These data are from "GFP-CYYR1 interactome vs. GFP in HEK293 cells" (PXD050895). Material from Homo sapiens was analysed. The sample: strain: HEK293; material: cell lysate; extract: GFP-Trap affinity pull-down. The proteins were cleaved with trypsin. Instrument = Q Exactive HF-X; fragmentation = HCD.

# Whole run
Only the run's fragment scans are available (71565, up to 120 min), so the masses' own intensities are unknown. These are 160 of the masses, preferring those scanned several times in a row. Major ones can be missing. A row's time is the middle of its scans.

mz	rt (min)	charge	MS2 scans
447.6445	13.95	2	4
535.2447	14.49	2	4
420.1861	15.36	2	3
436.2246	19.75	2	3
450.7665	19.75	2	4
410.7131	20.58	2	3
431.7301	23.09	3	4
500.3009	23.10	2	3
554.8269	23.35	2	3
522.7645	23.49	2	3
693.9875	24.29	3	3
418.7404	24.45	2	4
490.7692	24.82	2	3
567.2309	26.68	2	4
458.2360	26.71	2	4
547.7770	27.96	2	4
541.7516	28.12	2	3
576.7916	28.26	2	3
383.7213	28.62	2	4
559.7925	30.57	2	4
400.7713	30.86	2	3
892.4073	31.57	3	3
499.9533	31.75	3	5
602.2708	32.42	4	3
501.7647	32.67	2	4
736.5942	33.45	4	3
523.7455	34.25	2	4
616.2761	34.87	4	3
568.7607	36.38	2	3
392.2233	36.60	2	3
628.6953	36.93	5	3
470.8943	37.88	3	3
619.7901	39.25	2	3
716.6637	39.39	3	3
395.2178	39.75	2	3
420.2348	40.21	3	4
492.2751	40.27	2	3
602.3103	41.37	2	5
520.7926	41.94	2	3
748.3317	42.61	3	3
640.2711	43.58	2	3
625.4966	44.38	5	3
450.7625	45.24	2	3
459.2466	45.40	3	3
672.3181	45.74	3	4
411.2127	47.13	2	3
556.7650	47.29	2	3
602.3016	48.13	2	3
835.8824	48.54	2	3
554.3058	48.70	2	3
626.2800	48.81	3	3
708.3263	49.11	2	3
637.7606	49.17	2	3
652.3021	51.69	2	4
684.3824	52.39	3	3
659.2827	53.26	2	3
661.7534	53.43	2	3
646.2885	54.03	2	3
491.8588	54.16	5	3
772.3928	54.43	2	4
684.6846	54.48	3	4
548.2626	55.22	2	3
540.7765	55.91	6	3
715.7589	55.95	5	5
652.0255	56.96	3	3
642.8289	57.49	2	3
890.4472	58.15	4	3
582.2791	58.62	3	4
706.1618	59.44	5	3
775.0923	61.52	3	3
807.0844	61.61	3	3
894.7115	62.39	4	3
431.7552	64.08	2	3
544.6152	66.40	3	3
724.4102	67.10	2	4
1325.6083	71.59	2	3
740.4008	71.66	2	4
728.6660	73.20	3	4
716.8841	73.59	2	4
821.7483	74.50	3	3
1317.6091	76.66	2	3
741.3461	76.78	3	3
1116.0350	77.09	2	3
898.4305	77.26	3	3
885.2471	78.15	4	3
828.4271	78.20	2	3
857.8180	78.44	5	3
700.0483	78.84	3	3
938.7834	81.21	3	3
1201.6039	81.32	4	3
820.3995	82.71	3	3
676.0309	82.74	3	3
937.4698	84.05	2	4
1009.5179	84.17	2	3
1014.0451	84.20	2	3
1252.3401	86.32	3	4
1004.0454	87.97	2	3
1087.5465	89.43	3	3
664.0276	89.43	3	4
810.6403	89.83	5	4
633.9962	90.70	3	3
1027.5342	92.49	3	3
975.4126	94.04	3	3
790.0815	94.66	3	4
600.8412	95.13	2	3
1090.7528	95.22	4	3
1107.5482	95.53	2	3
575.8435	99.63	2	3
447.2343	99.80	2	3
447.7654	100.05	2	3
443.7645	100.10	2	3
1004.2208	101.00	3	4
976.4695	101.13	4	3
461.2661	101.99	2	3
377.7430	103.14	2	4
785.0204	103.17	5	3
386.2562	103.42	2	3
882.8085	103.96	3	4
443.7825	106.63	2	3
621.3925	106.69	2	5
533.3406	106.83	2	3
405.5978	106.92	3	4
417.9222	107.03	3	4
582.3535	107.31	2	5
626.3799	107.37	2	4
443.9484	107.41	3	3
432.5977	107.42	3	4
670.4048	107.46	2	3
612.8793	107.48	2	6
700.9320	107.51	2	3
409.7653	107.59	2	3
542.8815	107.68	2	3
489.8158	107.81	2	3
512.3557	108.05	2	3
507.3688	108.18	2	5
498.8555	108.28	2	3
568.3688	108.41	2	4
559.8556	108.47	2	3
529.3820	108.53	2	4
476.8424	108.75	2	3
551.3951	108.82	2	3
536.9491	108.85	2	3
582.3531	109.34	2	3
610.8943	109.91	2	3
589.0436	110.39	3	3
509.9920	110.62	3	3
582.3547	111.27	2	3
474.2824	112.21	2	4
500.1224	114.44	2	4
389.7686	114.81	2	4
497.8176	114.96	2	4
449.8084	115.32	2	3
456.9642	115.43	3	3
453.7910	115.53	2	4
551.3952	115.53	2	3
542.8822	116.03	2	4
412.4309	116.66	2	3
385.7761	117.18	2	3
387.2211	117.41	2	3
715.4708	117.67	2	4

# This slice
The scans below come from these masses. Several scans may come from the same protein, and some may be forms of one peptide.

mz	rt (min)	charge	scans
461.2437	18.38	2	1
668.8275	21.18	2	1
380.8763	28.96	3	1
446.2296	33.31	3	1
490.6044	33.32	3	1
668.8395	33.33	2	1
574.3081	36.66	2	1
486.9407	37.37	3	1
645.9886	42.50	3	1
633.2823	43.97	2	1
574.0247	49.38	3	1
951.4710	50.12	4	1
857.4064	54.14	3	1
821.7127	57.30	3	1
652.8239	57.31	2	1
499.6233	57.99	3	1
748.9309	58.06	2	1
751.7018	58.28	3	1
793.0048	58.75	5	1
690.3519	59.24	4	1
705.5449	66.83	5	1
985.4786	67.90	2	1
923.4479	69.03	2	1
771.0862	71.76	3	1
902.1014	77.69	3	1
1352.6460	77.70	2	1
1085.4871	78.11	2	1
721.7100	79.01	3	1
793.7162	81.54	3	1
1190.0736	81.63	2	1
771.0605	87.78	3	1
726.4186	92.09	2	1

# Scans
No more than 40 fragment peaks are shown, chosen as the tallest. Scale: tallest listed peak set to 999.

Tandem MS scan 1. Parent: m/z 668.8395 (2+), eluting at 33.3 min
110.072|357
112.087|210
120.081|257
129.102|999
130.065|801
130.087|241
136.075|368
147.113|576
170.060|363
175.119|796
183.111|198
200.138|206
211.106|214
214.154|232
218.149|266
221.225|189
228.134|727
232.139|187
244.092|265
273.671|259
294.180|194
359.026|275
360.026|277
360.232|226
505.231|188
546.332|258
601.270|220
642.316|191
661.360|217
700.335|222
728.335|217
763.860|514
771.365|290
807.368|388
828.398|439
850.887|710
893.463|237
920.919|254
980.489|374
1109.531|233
Assignments:
m/z 120.081: imm(F)
m/z 129.102: y1-H2O
m/z 130.087: y1-NH3
m/z 147.113: y1
m/z 200.138: a2
m/z 211.106: b2-NH3
m/z 228.134: b2
m/z 893.463: y7
m/z 980.489: y8
m/z 1109.531: y9
ID: LNESLDENFKK, 0.90
Protein: BAR/IMD domain-containing adapter protein 2-like 1 (BAIAP2L1, Q9UHR4)

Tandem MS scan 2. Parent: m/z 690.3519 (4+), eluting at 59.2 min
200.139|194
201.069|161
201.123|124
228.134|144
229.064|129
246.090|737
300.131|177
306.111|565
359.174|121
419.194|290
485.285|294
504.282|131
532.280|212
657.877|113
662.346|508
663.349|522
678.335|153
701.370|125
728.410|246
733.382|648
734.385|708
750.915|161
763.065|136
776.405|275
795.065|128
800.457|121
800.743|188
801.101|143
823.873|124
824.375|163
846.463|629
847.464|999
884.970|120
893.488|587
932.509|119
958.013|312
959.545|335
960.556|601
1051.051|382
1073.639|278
Assignments:
m/z 229.064: b2-NH3
m/z 246.090: b2
m/z 300.131: int NGQ
m/z 359.174: b3
m/z 728.410: y6
m/z 800.457: y14^2+
m/z 800.743: y21^3+
m/z 884.970: y16-NH3^2+
m/z 893.488: y16^2+
m/z 958.013: y17^2+
m/z 1051.051: y18^2+
ID: MNINGQWEGEVNGRKGLFPFTHVK, 0.90
Protein: Crk-like protein (CRKL, P46109)
Probable second peptide in the scan: TGM[+15.9949]ILLAGEITSR, charge 2, m/z 689.37; its peaks: b3 306.111, b4 419.194, b5 532.280, y6 662.346, y7 733.382, y8 846.463, y9 959.545

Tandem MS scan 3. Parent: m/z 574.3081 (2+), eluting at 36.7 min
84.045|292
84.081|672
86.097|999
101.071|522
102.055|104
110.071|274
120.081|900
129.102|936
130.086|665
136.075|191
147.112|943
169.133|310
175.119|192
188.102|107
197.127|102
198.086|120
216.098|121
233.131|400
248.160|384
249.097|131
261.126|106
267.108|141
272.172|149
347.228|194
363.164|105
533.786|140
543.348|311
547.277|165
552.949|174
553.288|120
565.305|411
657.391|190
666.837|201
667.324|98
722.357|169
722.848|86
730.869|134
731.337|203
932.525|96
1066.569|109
Assignments:
m/z 84.045: imm(Q-NH3)
m/z 84.081: imm(K-NH3)
m/z 101.071: a1
m/z 120.081: imm(F)
m/z 129.102: y1-H2O
m/z 130.086: y1-NH3
m/z 147.112: y1
m/z 169.133: int PV-CO
m/z 188.102: a2
m/z 197.127: int PV
m/z 198.086: b2-H2O
m/z 216.098: b2
m/z 248.160: y2
m/z 347.228: y3
m/z 363.164: b3
m/z 543.348: y5
m/z 565.305: parent-H2O^2+
m/z 657.391: y6
m/z 932.525: y8
ID: QSFQNPVVTK, 0.99
Protein: E3 ubiquitin-protein ligase RNF113A (RNF113A, O15541)

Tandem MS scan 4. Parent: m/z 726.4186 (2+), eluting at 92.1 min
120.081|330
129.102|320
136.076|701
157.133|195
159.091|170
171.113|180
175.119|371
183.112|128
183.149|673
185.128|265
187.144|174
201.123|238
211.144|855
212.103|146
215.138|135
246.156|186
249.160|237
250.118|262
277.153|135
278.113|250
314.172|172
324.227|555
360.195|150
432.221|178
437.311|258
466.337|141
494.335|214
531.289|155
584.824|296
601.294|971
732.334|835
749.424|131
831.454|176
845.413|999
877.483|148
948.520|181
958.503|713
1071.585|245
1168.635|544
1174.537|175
Assignments:
m/z 171.113: b2
m/z 175.119: y1
m/z 183.149: int LP-CO
m/z 211.144: int LP
m/z 246.156: y2
m/z 324.227: int LPL
m/z 437.311: int LPLL
m/z 466.337: a5
m/z 494.335: b5
m/z 584.824: y10^2+
m/z 601.294: y5
m/z 732.334: y6
m/z 845.413: y7
m/z 958.503: y8
m/z 1071.585: y9
m/z 1168.635: y10
ID: LGLPLLLMPEEAR, 0.99
Protein: tRNA-splicing endonuclease subunit Sen34 (TSEN34, Q9BSV6)

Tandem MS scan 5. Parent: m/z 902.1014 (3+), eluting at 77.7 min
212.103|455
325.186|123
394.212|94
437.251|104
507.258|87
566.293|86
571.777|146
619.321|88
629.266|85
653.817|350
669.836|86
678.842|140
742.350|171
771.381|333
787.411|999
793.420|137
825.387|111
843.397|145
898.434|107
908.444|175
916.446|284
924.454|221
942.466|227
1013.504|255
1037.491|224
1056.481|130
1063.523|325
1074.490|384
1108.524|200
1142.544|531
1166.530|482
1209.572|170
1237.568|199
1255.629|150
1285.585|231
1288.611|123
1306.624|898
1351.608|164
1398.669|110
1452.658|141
Assignments:
m/z 325.186: int PNL
m/z 437.251: y3
m/z 566.293: y4
m/z 653.817: y11^2+
m/z 793.420: y6
m/z 908.444: y7
m/z 1037.491: y8
m/z 1056.481: b11-H2O
m/z 1074.490: b11
m/z 1108.524: y9
m/z 1209.572: y10
m/z 1285.585: b13
m/z 1288.611: y11-H2O
m/z 1306.624: y11
m/z 1398.669: b14
ID: YPSPPMGSVSAPNLPTAEDNLEYVR, 0.90
Protein: Crk-like protein (CRKL, P46109)

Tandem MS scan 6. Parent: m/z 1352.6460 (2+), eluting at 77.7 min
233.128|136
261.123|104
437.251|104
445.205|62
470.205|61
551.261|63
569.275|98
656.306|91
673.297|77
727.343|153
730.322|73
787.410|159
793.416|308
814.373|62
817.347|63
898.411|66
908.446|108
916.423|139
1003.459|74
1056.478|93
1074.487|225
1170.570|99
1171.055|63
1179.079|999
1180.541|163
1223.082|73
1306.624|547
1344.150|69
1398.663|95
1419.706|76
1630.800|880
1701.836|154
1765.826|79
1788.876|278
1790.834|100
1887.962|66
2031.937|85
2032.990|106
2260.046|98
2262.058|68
The same neutral mass as scan 5, at another charge and at about the same time. Shared peaks include that scan's b11, b14, y3, y6, y7 and y11.
Assignments:
m/z 233.128: a2
m/z 261.123: b2
m/z 437.251: y3
m/z 445.205: b4
m/z 470.205: int PPMGS
m/z 569.275: int PPMGSV
m/z 673.297: b6
m/z 730.322: b7
m/z 793.416: y6
m/z 817.347: b8
m/z 898.411: b9-H2O
m/z 908.446: y7
m/z 916.423: b9
m/z 1003.459: b10
m/z 1056.478: b11-H2O
m/z 1074.487: b11
m/z 1170.570: y22-NH3^2+
m/z 1179.079: y22^2+
m/z 1306.624: y11
m/z 1344.150: parent-NH3^2+
m/z 1398.663: b14
m/z 1419.706: y12
m/z 1630.800: y14
m/z 1701.836: y15
m/z 1788.876: y16
m/z 1887.962: y17
ID: YPSPPMGSVSAPNLPTAEDNLEYVR, 0.98
Protein: Crk-like protein (CRKL, P46109)

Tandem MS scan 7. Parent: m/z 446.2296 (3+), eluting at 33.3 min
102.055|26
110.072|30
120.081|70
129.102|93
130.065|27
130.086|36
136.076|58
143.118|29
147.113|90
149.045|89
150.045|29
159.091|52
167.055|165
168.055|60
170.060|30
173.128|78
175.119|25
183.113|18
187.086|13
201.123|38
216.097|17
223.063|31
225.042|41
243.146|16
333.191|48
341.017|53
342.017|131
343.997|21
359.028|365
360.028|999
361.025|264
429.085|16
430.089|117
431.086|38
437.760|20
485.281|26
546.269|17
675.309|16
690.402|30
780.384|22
Assignments:
m/z 102.055: imm(E)
m/z 120.081: imm(F)
m/z 129.102: y1-H2O
m/z 130.086: y1-NH3
m/z 147.113: y1
m/z 333.191: y5^2+
m/z 546.269: y9-H2O^2+
m/z 780.384: y6
ID: LNESLDENFKK, 0.90
Protein: BAR/IMD domain-containing adapter protein 2-like 1 (BAIAP2L1, Q9UHR4)

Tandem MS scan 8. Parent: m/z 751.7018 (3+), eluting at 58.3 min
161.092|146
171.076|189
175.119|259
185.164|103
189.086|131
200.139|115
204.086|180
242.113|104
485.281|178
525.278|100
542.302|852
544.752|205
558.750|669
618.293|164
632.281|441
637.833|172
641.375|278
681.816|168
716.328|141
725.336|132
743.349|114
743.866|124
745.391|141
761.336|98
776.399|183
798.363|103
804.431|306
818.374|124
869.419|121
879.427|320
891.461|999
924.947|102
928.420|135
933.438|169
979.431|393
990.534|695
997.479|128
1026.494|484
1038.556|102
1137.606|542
Assignments:
m/z 161.092: a2
m/z 171.076: b2-H2O
m/z 175.119: y1
m/z 189.086: b2
m/z 200.139: int AK
m/z 242.113: b3-H2O
m/z 525.278: y5-NH3
m/z 542.302: y5
m/z 558.750: b10^2+
m/z 632.281: b11^2+
m/z 637.833: y11^2+
m/z 641.375: y6
m/z 681.816: b12^2+
m/z 716.328: b13-H2O^2+
m/z 725.336: b13^2+
m/z 761.336: b7
m/z 798.363: b14-NH3^2+
m/z 804.431: y7
m/z 891.461: y8
m/z 933.438: y16^2+
m/z 979.431: b9
m/z 990.534: y9
m/z 997.479: y17^2+
m/z 1137.606: y10
ID: TSAKEEDAFHFVSYVPVNGR, 0.99
Protein: Ubiquitin carboxyl-terminal hydrolase isozyme L5 (UCHL5, Q9Y5K5)

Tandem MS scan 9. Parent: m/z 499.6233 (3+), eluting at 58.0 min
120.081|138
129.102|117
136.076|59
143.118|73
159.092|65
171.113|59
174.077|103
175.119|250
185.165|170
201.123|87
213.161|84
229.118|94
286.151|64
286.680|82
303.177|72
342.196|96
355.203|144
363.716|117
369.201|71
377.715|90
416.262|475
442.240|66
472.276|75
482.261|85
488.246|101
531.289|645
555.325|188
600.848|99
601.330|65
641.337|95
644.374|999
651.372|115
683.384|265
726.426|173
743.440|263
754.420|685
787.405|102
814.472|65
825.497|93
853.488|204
Assignments:
m/z 143.118: a2
m/z 171.113: b2
m/z 175.119: y1
m/z 185.165: int VL-CO
m/z 201.123: int LD-CO
m/z 213.161: int VL
m/z 229.118: int LD
m/z 286.151: y2-NH3
m/z 303.177: y2
m/z 342.196: b6^2+
m/z 369.201: b7-NH3^2+
m/z 377.715: b7^2+
m/z 416.262: y3
m/z 442.240: int GRLD
m/z 531.289: y4
m/z 555.325: b5
m/z 644.374: y5
m/z 683.384: b6
m/z 726.426: a7
m/z 743.440: y6
m/z 754.420: b7
m/z 814.472: y7
m/z 825.497: a8
m/z 853.488: b8
ID: LGRLDQAVLDLQR, 0.99
Protein: Protein unc-45 homolog A (UNC45A, Q9H3U1)

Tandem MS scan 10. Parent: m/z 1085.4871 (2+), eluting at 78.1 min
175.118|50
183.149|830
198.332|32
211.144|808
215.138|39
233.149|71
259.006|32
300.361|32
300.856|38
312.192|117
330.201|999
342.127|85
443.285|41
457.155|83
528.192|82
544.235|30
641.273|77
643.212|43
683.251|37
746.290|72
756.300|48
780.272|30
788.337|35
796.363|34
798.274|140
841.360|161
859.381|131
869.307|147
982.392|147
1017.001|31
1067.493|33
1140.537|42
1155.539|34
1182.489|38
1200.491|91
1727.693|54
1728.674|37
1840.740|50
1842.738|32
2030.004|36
Assignments:
m/z 215.138: y2-H2O
m/z 233.149: y2
m/z 312.192: y3-H2O
m/z 330.201: y3
m/z 342.127: int PED
m/z 443.285: y4
m/z 457.155: int EDPD
m/z 528.192: int PDEDA
m/z 544.235: b7
m/z 641.273: int PDEDAI
m/z 683.251: int PEDPDE
m/z 746.290: b9
m/z 841.360: b10-H2O
m/z 859.381: b10
m/z 1067.493: y10-H2O
m/z 1182.489: b13-H2O
m/z 1200.491: b13
m/z 1727.693: b18
m/z 1840.740: b19
ID: ATGEGGASDLPEDPDEDAIPIT, 0.90
Protein: E3 ubiquitin-protein ligase RNF113A (RNF113A, O15541)

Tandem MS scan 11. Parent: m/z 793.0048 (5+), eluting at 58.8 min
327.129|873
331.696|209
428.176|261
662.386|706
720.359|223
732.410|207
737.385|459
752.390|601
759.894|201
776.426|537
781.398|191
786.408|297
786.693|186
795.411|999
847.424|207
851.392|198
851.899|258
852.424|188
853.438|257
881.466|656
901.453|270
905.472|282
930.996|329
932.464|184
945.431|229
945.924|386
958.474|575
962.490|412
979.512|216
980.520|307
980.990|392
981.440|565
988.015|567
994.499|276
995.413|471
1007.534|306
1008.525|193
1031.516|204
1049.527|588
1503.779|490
Assignments:
m/z 327.129: int PND
m/z 331.696: y6^2+
m/z 662.386: y6
m/z 720.359: b7-NH3
m/z 737.385: b7
m/z 752.390: y14^2+
m/z 759.894: b15^2+
m/z 776.426: y7
m/z 786.408: b16-H2O^2+
m/z 795.411: b16^2+
m/z 852.424: b26^3+
m/z 905.472: b9
m/z 930.996: y18^2+
m/z 958.474: b19^2+
m/z 962.490: y9
m/z 979.512: y19-NH3^2+
m/z 988.015: y19^2+
m/z 1031.516: y10-H2O
m/z 1049.527: y10
m/z 1503.779: y14
ID: TTSTFKAPASKPETAAPNDANGTAKPPFLSGENPFATVK, 0.90
Protein: BAR/IMD domain-containing adapter protein 2-like 1 (BAIAP2L1, Q9UHR4)

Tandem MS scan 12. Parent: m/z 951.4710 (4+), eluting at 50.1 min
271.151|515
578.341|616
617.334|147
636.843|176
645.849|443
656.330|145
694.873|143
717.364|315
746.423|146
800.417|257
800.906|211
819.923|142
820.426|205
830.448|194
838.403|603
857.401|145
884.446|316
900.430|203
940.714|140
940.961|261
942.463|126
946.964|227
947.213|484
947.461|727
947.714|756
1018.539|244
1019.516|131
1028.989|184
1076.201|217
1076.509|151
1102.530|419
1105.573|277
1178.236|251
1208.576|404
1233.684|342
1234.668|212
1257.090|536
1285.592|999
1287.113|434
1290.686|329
Assignments:
m/z 271.151: b2
m/z 578.341: b5
m/z 617.334: b12^2+
m/z 636.843: b13-H2O^2+
m/z 645.849: b13^2+
m/z 717.364: y9
m/z 746.423: b7
m/z 800.417: b16^2+
m/z 819.923: y17^2+
m/z 820.426: y17^2+ isotope
m/z 830.448: y10
m/z 838.403: y25^3+
m/z 857.401: y26^3+
m/z 884.446: y18^2+
m/z 946.964: parent-H2O^4+
m/z 947.213: parent-NH3^4+
m/z 947.461: parent-NH3^4+ isotope
m/z 947.714: parent-NH3^4+ 2nd isotope
m/z 1018.539: b10
m/z 1028.989: y21^2+
m/z 1102.530: y22^2+
m/z 1105.573: b11
m/z 1178.236: y36^3+
m/z 1208.576: y24^2+
m/z 1233.684: b12
m/z 1257.090: y25^2+
m/z 1285.592: y26^2+
m/z 1290.686: b13
ID: NRPPLPAGTNSKGPPDFSSDEEREPTPVLGSGAAAAGR, 0.90
Protein: Lamina-associated polypeptide 2, isoforms beta/gamma (TMPO, P42167)

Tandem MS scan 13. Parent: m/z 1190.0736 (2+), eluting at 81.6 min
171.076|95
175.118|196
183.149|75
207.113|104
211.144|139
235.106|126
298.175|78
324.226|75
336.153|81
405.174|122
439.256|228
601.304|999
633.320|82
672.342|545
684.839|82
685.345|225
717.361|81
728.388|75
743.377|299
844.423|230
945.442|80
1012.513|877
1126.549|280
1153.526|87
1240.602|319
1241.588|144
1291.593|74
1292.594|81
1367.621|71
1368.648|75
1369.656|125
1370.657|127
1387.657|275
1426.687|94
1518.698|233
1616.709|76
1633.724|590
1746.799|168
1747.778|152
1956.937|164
Assignments:
m/z 175.118: y1
m/z 183.149: int PL-CO
m/z 207.113: a2
m/z 211.144: int PL
m/z 235.106: b2
m/z 298.175: int SPL
m/z 324.226: int PLI
m/z 336.153: b3
m/z 405.174: b4-H2O
m/z 439.256: int PLID
m/z 601.304: y5
m/z 633.320: b6
m/z 672.342: y6
m/z 717.361: int PLIDMF
m/z 728.388: b7-H2O
m/z 743.377: y7
m/z 844.423: y8
m/z 1012.513: y10
m/z 1126.549: y11
m/z 1240.602: y12
m/z 1367.621: b12
m/z 1369.656: y13-H2O
m/z 1370.657: y13-NH3
m/z 1387.657: y13
m/z 1518.698: y14
m/z 1616.709: y15-NH3
m/z 1633.724: y15
m/z 1746.799: y16
m/z 1956.937: y18
ID: AYTSPLIDMFNNPATAAPNSQR, 0.99
Protein: BAR/IMD domain-containing adapter protein 2-like 1 (BAIAP2L1, Q9UHR4)

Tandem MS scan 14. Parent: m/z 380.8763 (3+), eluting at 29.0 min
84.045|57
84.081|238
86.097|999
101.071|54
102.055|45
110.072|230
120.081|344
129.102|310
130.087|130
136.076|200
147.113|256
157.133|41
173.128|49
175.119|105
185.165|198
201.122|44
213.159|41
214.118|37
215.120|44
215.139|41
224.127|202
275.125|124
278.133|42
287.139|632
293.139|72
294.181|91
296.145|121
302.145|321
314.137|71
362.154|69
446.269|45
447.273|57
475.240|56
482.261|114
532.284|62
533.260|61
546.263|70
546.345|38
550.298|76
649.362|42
Assignments:
m/z 84.081: imm(K-NH3)
m/z 86.097: imm(L/I)
m/z 110.072: imm(H)
m/z 120.081: imm(F)
m/z 129.102: y1-H2O
m/z 130.087: y1-NH3
m/z 147.113: y1
m/z 173.128: int SL-CO
m/z 201.122: int SL
m/z 215.139: int LT
m/z 275.125: b2
m/z 294.181: y2
m/z 362.154: b3
m/z 475.240: b4
m/z 482.261: y4
m/z 649.362: y6-NH3
ID: HHSLALTSFK, 0.99
Protein: tRNA-splicing endonuclease subunit Sen34 (TSEN34, Q9BSV6)

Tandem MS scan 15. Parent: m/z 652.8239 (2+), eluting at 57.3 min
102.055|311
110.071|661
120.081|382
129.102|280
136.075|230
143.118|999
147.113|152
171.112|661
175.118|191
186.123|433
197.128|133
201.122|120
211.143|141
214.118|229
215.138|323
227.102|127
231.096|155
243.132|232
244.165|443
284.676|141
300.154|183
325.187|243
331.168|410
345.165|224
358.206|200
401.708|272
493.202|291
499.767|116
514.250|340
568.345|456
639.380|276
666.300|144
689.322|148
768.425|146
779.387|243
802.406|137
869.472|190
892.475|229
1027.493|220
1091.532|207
Assignments:
m/z 102.055: imm(E)
m/z 120.081: imm(F)
m/z 175.118: y1
m/z 186.123: a2
m/z 214.118: b2
m/z 345.165: b3
m/z 1091.532: y9
ID: NVMEQFNPGLR, 0.90
Protein: BAR/IMD domain-containing adapter protein 2-like 1 (BAIAP2L1, Q9UHR4)
Probable second peptide in the scan: VAPEEHPVLLTEAPLNPK, charge 3, m/z 652.03; its peaks: y1 147.113, b2 171.112, y2 244.165, y3 358.206, y5 568.345, y6 639.380, y7 768.425, y8 869.472

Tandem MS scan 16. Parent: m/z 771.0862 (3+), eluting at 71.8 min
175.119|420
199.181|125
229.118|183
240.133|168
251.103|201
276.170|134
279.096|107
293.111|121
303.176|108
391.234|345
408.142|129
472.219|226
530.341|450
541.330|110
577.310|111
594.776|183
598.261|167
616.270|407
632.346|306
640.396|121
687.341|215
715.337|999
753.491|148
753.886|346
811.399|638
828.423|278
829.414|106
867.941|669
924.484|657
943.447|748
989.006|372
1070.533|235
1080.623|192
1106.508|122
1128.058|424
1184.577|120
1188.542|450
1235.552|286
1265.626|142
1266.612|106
Assignments:
m/z 175.119: y1
m/z 541.330: b5
m/z 594.776: y9^2+
m/z 640.396: b6
m/z 687.341: y5-H2O
m/z 753.491: b7
m/z 1188.542: y9
ID: KGEILVIIEKPEEQWWSAR, 0.90
Protein: Crk-like protein (CRKL, P46109)

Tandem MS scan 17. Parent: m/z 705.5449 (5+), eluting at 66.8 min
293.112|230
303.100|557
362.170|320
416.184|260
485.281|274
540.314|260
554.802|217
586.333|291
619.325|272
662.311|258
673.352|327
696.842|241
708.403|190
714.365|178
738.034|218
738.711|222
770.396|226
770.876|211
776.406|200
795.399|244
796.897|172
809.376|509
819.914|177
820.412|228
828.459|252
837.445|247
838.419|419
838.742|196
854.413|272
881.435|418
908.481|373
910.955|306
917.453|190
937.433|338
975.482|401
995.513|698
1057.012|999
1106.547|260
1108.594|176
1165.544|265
Assignments:
m/z 540.314: b6
m/z 673.352: y11-NH3^2+
m/z 738.034: y18^3+
m/z 795.399: y20^3+
m/z 796.897: y13^2+
m/z 854.413: y14^2+
m/z 881.435: b9
m/z 910.955: y15^2+
m/z 975.482: y16^2+
m/z 1057.012: y17^2+
m/z 1106.547: y18^2+
ID: SAKPVGPEDMGATAVYELDTEKERDAQAIFER, 0.90
Protein: E3 ubiquitin-protein ligase RNF113A (RNF113A, O15541)

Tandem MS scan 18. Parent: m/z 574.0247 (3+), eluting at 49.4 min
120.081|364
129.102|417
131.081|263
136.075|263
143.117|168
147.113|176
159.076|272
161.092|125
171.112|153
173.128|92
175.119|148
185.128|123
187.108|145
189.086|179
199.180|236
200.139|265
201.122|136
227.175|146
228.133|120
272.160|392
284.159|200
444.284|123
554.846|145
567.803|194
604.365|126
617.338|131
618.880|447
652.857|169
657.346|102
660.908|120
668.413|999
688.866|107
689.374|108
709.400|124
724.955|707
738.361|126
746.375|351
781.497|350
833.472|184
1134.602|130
Assignments:
m/z 129.102: y1-H2O
m/z 131.081: a2
m/z 147.113: y1
m/z 159.076: b2
m/z 185.128: int AL
m/z 199.180: int LL-CO
m/z 200.139: int VQ-CO
m/z 227.175: int LL
m/z 228.133: int VQ
m/z 272.160: b3
m/z 554.846: y10^2+
m/z 618.880: y11^2+
m/z 668.413: y12^2+
m/z 724.955: y13^2+
m/z 781.497: y14^2+
ID: SALLVQLATARPRPVK, 0.90
Protein: tRNA-splicing endonuclease subunit Sen34 (TSEN34, Q9BSV6)

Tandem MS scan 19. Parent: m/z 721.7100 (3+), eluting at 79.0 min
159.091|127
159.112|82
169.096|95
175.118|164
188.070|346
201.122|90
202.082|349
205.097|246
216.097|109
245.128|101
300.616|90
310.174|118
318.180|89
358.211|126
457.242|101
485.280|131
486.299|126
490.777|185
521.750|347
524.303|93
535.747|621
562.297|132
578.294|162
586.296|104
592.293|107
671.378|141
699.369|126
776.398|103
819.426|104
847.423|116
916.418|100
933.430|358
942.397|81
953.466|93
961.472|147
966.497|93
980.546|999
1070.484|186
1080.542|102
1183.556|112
Assignments:
m/z 169.096: int PA
m/z 310.174: y2
m/z 457.242: y3
m/z 490.777: y8^2+
m/z 524.303: int PALLE
m/z 535.747: b9^2+
m/z 586.296: y4
m/z 592.293: b10^2+
m/z 671.378: int PALLEF
m/z 699.369: y5
m/z 916.418: b8-NH3
m/z 933.430: b8
m/z 961.472: y16^2+
m/z 980.546: y8
m/z 1070.484: b9
m/z 1183.556: b10
ID: KIGDQEFDHLPALLEFYK, 0.90
Protein: Crk-like protein (CRKL, P46109)

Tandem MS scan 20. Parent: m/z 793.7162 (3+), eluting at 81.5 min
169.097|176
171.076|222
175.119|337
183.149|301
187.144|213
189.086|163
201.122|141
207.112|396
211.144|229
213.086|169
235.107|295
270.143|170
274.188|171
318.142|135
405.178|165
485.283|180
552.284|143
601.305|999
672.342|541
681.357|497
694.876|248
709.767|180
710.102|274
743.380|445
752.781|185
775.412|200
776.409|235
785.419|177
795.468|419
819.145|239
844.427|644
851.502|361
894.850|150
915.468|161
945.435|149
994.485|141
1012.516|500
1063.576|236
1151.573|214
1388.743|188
The same neutral mass as scan 13, at another charge and at about the same time. The peaks in common include scan 13's b2, y1, y5, y6, y7, y8 and y10.
Assignments:
m/z 169.097: int PA
m/z 171.076: int TS-H2O
m/z 175.119: y1
m/z 183.149: int PL-CO
m/z 189.086: int TS
m/z 207.112: a2
m/z 211.144: int PL
m/z 235.107: b2
m/z 270.143: int PAT
m/z 318.142: b3-H2O
m/z 405.178: b4-H2O
m/z 601.305: y5
m/z 672.342: y6
m/z 743.380: y7
m/z 844.427: y8
m/z 915.468: y9
m/z 1012.516: y10
ID: AYTSPLIDMFNNPATAAPNSQR, 0.90
Protein: BAR/IMD domain-containing adapter protein 2-like 1 (BAIAP2L1, Q9UHR4)

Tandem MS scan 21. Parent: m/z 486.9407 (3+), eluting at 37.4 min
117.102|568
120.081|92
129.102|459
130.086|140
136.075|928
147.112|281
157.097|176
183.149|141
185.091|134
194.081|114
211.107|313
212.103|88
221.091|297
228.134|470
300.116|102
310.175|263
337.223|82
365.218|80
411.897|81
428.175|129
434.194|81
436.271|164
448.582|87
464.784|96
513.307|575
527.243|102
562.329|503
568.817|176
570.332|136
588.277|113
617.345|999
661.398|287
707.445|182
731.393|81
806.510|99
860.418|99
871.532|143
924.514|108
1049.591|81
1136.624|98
Assignments:
m/z 129.102: y1-H2O
m/z 130.086: y1-NH3
m/z 136.075: imm(Y)
m/z 147.112: y1
m/z 157.097: int GV
m/z 212.103: int NP
m/z 221.091: b2
m/z 365.218: int PGPI
m/z 436.271: y8^2+
m/z 464.784: y9^2+
m/z 513.307: y10^2+
m/z 562.329: y5
m/z 570.332: y11^2+
m/z 588.277: b6
m/z 661.398: y6
m/z 871.532: y8
ID: YGVNPGPIVGTTRK, 0.99
Protein: Lamina-associated polypeptide 2, isoforms beta/gamma (TMPO, P42167)
Probable second peptide in the scan: VQPSDQVGKVIYK, charge 3, m/z 487.61; its peaks: b2 228.134, y2 310.175, b5 527.243, y6 707.445, y7 806.510, y9 1049.591, y10 1136.624

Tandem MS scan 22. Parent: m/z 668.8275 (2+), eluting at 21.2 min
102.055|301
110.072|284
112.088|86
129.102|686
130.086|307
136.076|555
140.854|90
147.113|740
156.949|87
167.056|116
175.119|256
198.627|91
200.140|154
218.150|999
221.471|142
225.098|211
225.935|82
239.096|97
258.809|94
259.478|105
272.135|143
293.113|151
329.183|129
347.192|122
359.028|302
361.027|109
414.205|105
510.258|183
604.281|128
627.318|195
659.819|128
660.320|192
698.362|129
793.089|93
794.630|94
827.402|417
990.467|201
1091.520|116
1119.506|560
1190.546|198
Assignments:
m/z 102.055: imm(E)
m/z 112.088: imm(R-NH3)
m/z 129.102: y1-H2O
m/z 130.086: y1-NH3
m/z 136.076: imm(Y)
m/z 147.113: y1
m/z 200.140: y2-H2O
m/z 218.150: y2
m/z 272.135: b2
m/z 293.113: int EY
m/z 329.183: y3-H2O
m/z 347.192: y3
m/z 414.205: b7^2+
m/z 510.258: y4
m/z 627.318: b5
m/z 659.819: parent-H2O^2+
m/z 660.320: parent-NH3^2+
m/z 698.362: b6
m/z 827.402: b7
m/z 990.467: b8
m/z 1119.506: b9
m/z 1190.546: b10
ID: RDQVQAEYEAK, 0.99
Protein: Sorting nexin-30 (SNX30, Q5VWJ9)

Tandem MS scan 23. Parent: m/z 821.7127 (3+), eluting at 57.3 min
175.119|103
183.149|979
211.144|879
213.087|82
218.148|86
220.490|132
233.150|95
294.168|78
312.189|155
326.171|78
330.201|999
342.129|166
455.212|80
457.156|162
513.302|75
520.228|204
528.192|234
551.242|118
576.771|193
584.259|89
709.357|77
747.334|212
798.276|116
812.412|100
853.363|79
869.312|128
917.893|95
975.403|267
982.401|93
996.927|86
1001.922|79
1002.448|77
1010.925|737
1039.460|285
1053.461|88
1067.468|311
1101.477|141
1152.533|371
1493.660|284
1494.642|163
Relative to scan 10, this peptide measures about 293.16 Da heavier. The peaks in common include that scan's y2 and y3. Moved by the same mass: scan 10's b9 to 1039.460 (b11 here), b10 to 1152.533 (b12 here), b13 to 1493.660 (b15 here).
Assignments:
m/z 183.149: int LP-CO
m/z 211.144: int LP
m/z 213.087: int DP
m/z 233.150: y2
m/z 294.168: b2
m/z 312.189: y3-H2O
m/z 326.171: int DLP
m/z 330.201: y3
m/z 342.129: int PED
m/z 455.212: int DLPE
m/z 457.156: int EDPD
m/z 520.228: b11^2+
m/z 528.192: int PDEDA
m/z 576.771: b12^2+
m/z 747.334: b15^2+
m/z 853.363: b17^2+
m/z 917.893: b18^2+
m/z 975.403: b19^2+
m/z 1001.922: b20-H2O^2+
m/z 1010.925: b20^2+
m/z 1039.460: b11
m/z 1067.468: b21^2+
m/z 1152.533: b12
m/z 1493.660: b15
ID: HRATGEGGASDLPEDPDEDAIPIT, 0.90
Protein: E3 ubiquitin-protein ligase RNF113A (RNF113A, O15541)

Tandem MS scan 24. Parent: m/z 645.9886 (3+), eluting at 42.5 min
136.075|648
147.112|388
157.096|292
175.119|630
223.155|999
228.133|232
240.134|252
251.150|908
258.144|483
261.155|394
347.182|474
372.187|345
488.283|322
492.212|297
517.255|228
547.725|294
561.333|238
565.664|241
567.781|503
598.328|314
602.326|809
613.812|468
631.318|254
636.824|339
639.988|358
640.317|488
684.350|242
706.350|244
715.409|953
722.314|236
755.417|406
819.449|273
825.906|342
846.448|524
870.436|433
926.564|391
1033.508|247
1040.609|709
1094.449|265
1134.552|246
Assignments:
m/z 136.075: imm(Y)
m/z 175.119: y1
m/z 639.988: parent-H2O^3+
m/z 640.317: parent-NH3^3+
m/z 684.350: y11^2+
m/z 825.906: y14^2+
ID: [+42.0106]-SRGPEEVNRLTESTYR, 0.60
Protein: BAR/IMD domain-containing adapter protein 2-like 1 (BAIAP2L1, Q9UHR4), if the peptide is right

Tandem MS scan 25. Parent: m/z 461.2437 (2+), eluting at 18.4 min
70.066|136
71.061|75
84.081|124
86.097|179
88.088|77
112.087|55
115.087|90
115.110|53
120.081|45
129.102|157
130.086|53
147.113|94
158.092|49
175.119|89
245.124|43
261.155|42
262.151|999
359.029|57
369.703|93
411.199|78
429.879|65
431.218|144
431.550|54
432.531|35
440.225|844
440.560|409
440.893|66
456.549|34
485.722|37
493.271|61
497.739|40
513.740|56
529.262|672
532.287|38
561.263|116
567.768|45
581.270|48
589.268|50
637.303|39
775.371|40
Assignments:
m/z 84.081: imm(K-NH3)
m/z 86.097: imm(L/I)
m/z 112.087: imm(R-NH3)
m/z 120.081: imm(F)
m/z 129.102: y1-H2O
m/z 130.086: y1-NH3
m/z 147.113: y1
m/z 261.155: b2
m/z 532.287: b4
m/z 775.371: b7
ID: IFRDEGGK, 0.90
Protein: ADP/ATP translocase 3 (SLC25A6, P12236)

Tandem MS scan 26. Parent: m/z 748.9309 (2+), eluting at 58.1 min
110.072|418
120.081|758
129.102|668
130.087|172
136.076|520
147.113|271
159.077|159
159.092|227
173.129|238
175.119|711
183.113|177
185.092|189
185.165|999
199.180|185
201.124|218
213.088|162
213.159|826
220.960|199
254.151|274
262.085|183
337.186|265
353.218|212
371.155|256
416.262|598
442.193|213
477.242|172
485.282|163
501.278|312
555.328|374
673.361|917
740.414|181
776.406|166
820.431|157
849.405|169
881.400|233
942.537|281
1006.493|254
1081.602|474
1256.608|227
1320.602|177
The same neutral mass as scan 9, in a different charge state and at about the same time. Recurring here: scan 9's b5, y1 and y3.
Assignments:
m/z 175.119: y1
m/z 416.262: y3
m/z 555.328: b5
m/z 740.414: parent-NH3^2+
m/z 942.537: y8
m/z 1081.602: b10
ID: LGRLDQAVLDLQR, 0.90
Protein: Protein unc-45 homolog A (UNC45A, Q9H3U1)

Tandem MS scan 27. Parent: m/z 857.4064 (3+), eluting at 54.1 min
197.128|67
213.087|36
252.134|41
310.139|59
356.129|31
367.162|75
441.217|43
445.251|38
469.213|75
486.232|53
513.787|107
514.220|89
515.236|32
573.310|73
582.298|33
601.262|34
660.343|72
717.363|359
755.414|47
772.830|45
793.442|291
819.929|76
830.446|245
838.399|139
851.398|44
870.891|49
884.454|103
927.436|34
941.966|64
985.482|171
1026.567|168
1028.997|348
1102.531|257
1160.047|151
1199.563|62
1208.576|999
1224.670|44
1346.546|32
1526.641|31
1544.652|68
Against scan 12, the neutral mass is about 1232.66 Da lighter. Recurring here: that scan's y9, y10, y17^2+, y18^2+, y21^2+, y22^2+, y24^2+ and y25^3+.
Assignments:
m/z 197.128: int PV
m/z 213.087: int PD
m/z 252.134: b3
m/z 310.139: int PPD
m/z 367.162: b4
m/z 445.251: y5
m/z 513.787: y12^2+
m/z 573.310: y7
m/z 601.262: b6
m/z 660.343: y8
m/z 717.363: y9
m/z 755.414: y16^2+
m/z 772.830: b14^2+
m/z 819.929: y17^2+
m/z 830.446: y10
m/z 838.399: y25^3+
m/z 851.398: parent-H2O^3+
m/z 870.891: b16^2+
m/z 884.454: y18^2+
m/z 927.436: b17^2+
m/z 941.966: y19^2+
m/z 985.482: y20^2+
m/z 1026.567: y12
m/z 1028.997: y21^2+
m/z 1102.531: y22^2+
m/z 1160.047: y23^2+
m/z 1199.563: y24-H2O^2+
m/z 1208.576: y24^2+
m/z 1224.670: y14
m/z 1346.546: b12
m/z 1526.641: b14-H2O
m/z 1544.652: b14
ID: GPPDFSSDEEREPTPVLGSGAAAAGR, 0.99
Protein: Lamina-associated polypeptide 2, isoforms beta/gamma (TMPO, P42167)

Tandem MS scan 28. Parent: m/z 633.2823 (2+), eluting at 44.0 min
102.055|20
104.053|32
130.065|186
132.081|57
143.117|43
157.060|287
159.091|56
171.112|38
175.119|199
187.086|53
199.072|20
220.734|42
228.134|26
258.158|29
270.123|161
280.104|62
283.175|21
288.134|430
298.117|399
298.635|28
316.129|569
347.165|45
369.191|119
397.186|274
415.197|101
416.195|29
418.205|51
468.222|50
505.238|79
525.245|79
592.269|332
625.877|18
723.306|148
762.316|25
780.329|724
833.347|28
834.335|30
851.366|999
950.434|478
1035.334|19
Assignments: nothing assigned
ID: unknown

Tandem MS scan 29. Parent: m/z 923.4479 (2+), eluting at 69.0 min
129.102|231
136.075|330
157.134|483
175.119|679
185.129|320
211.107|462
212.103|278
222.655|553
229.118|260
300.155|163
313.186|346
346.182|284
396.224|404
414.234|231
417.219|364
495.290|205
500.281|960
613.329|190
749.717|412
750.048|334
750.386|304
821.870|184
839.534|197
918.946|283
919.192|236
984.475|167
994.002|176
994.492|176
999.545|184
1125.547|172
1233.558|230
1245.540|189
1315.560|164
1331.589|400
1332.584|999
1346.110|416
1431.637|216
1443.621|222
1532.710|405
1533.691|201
Assignments:
m/z 157.134: a2
m/z 175.119: y1
m/z 185.129: b2
m/z 313.186: b3
m/z 346.182: y3
m/z 396.224: b4-H2O
m/z 414.234: b4
m/z 417.219: y4
m/z 495.290: b5-H2O
m/z 1125.547: y11-H2O
ID: AIQTVSCLLQGPCDAGNR, 0.90
Protein: Protein unc-45 homolog A (UNC45A, Q9H3U1)

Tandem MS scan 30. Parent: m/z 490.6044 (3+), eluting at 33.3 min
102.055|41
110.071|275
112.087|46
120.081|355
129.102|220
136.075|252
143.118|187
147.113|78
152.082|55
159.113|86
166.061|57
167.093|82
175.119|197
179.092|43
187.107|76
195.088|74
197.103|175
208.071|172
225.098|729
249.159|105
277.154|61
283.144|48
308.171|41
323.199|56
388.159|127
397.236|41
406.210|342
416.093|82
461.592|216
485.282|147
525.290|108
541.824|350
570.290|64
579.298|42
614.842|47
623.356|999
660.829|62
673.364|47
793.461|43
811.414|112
Assignments:
m/z 110.071: imm(H)
m/z 112.087: imm(R-NH3)
m/z 136.075: imm(Y)
m/z 175.119: y1
m/z 197.103: a2
m/z 225.098: b2
m/z 249.159: int YI-CO
m/z 277.154: int YI
m/z 388.159: b3
m/z 461.592: y11^3+
m/z 485.282: y8^2+
m/z 525.290: y4-NH3
m/z 541.824: y9^2+
m/z 570.290: b10^2+
m/z 614.842: y10-NH3^2+
m/z 623.356: y10^2+
ID: SHYIINSLPNRR, 0.90
Protein: Crk-like protein (CRKL, P46109)

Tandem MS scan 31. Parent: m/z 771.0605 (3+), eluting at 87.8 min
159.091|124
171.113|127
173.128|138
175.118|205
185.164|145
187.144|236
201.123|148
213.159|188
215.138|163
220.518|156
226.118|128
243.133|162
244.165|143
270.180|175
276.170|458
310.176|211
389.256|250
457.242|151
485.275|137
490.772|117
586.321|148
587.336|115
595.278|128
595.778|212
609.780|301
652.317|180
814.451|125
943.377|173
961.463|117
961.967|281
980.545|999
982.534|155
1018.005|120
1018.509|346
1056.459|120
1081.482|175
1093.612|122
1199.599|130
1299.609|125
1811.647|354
Against scan 19, the neutral mass is about 148.05 Da heavier. The peaks in common include scan 19's y2, y3, y8 and y8^2+. Moved by the same mass, divided by the ion's charge: scan 19's b8 to 1081.482 (b9 here), b9^2+ to 609.780 (b10^2+ here).
Assignments:
m/z 171.113: int IG
m/z 215.138: int LE-CO
m/z 243.133: int LE
m/z 276.170: b2
m/z 310.176: y2
m/z 389.256: b3
m/z 457.242: y3
m/z 490.772: y8^2+
m/z 609.780: b10^2+
m/z 961.967: y16^2+
m/z 980.545: y8
m/z 1018.509: y17^2+
m/z 1081.482: b9
m/z 1093.612: y9
ID: FKIGDQ[+0.9840]EFDHLPALLEFYK, 0.80
Protein: Crk-like protein (CRKL, P46109), if the peptide is right

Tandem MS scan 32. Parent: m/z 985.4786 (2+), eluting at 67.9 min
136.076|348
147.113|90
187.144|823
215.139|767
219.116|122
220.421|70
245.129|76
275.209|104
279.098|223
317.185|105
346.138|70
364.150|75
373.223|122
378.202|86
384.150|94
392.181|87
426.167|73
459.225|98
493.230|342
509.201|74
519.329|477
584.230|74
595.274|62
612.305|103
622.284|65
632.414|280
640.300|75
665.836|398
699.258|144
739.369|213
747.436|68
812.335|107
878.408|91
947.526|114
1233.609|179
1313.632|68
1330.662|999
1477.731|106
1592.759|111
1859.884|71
Assignments:
m/z 136.076: imm(Y)
m/z 147.113: y1
m/z 187.144: a2
m/z 215.139: b2
m/z 245.129: int FP
m/z 275.209: y2
m/z 279.098: int YD
m/z 373.223: int PFK
m/z 378.202: b3
m/z 384.150: int PGND
m/z 392.181: int LYD
m/z 426.167: int YDF
m/z 493.230: b4
m/z 519.329: y4
m/z 584.230: int PGNDAE
m/z 612.305: a5
m/z 622.284: b5-H2O
m/z 632.414: y5
m/z 640.300: b5
m/z 665.836: y12^2+
m/z 739.369: y13^2+
m/z 747.436: y6
m/z 878.408: y15^2+
m/z 947.526: y8
m/z 1233.609: y11
m/z 1313.632: y12-NH3
m/z 1330.662: y12
m/z 1477.731: y13
m/z 1592.759: y14
ID: TLYDFPGNDAEDLPFKK, 0.99
Protein: Crk-like protein (CRKL, P46109)

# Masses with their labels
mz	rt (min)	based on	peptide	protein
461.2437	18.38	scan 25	IFRDEGGK	SLC25A6
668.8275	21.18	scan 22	RDQVQAEYEAK	SNX30
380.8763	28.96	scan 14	HHSLALTSFK	TSEN34
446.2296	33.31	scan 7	LNESLDENFKK	BAIAP2L1
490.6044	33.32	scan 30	SHYIINSLPNRR	CRKL
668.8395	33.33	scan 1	LNESLDENFKK	BAIAP2L1
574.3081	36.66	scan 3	QSFQNPVVTK	RNF113A
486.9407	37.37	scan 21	YGVNPGPIVGTTRK	TMPO
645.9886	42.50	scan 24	[+42.0106]-SRGPEEVNRLTESTYR (uncertain)	BAIAP2L1, if the peptide is right
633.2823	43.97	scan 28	unknown	-
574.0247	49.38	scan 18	SALLVQLATARPRPVK	TSEN34
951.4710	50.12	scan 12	NRPPLPAGTNSKGPPDFSSDEEREPTPVLGSGAAAAGR	TMPO
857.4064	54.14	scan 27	GPPDFSSDEEREPTPVLGSGAAAAGR	TMPO
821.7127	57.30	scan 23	HRATGEGGASDLPEDPDEDAIPIT	RNF113A
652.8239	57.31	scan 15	NVMEQFNPGLR	BAIAP2L1
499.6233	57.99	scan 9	LGRLDQAVLDLQR	UNC45A
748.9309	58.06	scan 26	LGRLDQAVLDLQR	UNC45A
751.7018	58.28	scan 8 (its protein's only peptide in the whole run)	TSAKEEDAFHFVSYVPVNGR	UCHL5 (rests on one peptide)
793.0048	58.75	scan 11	TTSTFKAPASKPETAAPNDANGTAKPPFLSGENPFATVK	BAIAP2L1
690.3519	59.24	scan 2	MNINGQWEGEVNGRKGLFPFTHVK	CRKL
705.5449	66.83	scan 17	SAKPVGPEDMGATAVYELDTEKERDAQAIFER	RNF113A
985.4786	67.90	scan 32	TLYDFPGNDAEDLPFKK	CRKL
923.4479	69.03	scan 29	AIQTVSCLLQGPCDAGNR	UNC45A
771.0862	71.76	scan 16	KGEILVIIEKPEEQWWSAR	CRKL
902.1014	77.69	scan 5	YPSPPMGSVSAPNLPTAEDNLEYVR	CRKL
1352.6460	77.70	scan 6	YPSPPMGSVSAPNLPTAEDNLEYVR	CRKL
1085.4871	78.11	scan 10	ATGEGGASDLPEDPDEDAIPIT	RNF113A
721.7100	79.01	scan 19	KIGDQEFDHLPALLEFYK	CRKL
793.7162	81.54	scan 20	AYTSPLIDMFNNPATAAPNSQR	BAIAP2L1
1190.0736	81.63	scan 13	AYTSPLIDMFNNPATAAPNSQR	BAIAP2L1
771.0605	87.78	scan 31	FKIGDQ[+0.9840]EFDHLPALLEFYK (uncertain)	CRKL, if the peptide is right
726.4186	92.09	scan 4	LGLPLLLMPEEAR	TSEN34

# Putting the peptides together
- Scans 1, 7, 11, 13, 15 and 20: 4 peptides of BAR/IMD domain-containing adapter protein 2-like 1 (BAIAP2L1, Q9UHR4). These scans cover residues 18-28, 85-95, 292-313 and 458-496 of its 511 residues. Scan 24 may belong here too.
- Scans 2, 5, 6, 16, 19, 30 and 32: 6 peptides of Crk-like protein (CRKL, P46109). These scans cover residues 59-70, 72-89, 105-164 and 269-292 of its 303 residues. Scan 31 may belong here too.
- Scans 3, 10, 17 and 23: 4 peptides of E3 ubiquitin-protein ligase RNF113A (RNF113A, O15541). These scans cover residues 105-136, 267-276 and 320-343 of its 343 residues.
- Scans 4, 14 and 18: 3 peptides of tRNA-splicing endonuclease subunit Sen34 (TSEN34, Q9BSV6). These scans cover residues 46-58, 78-87 and 181-196 of its 310 residues.
- Scans 9, 26 and 29: 2 peptides of Protein unc-45 homolog A (UNC45A, Q9H3U1). These scans cover residues 105-117 and 414-431 of its 944 residues.
- Scans 12, 21 and 27: 3 peptides of Lamina-associated polypeptide 2, isoforms beta/gamma (TMPO, P42167). These scans cover residues 49-86 and 127-140 of its 454 residues.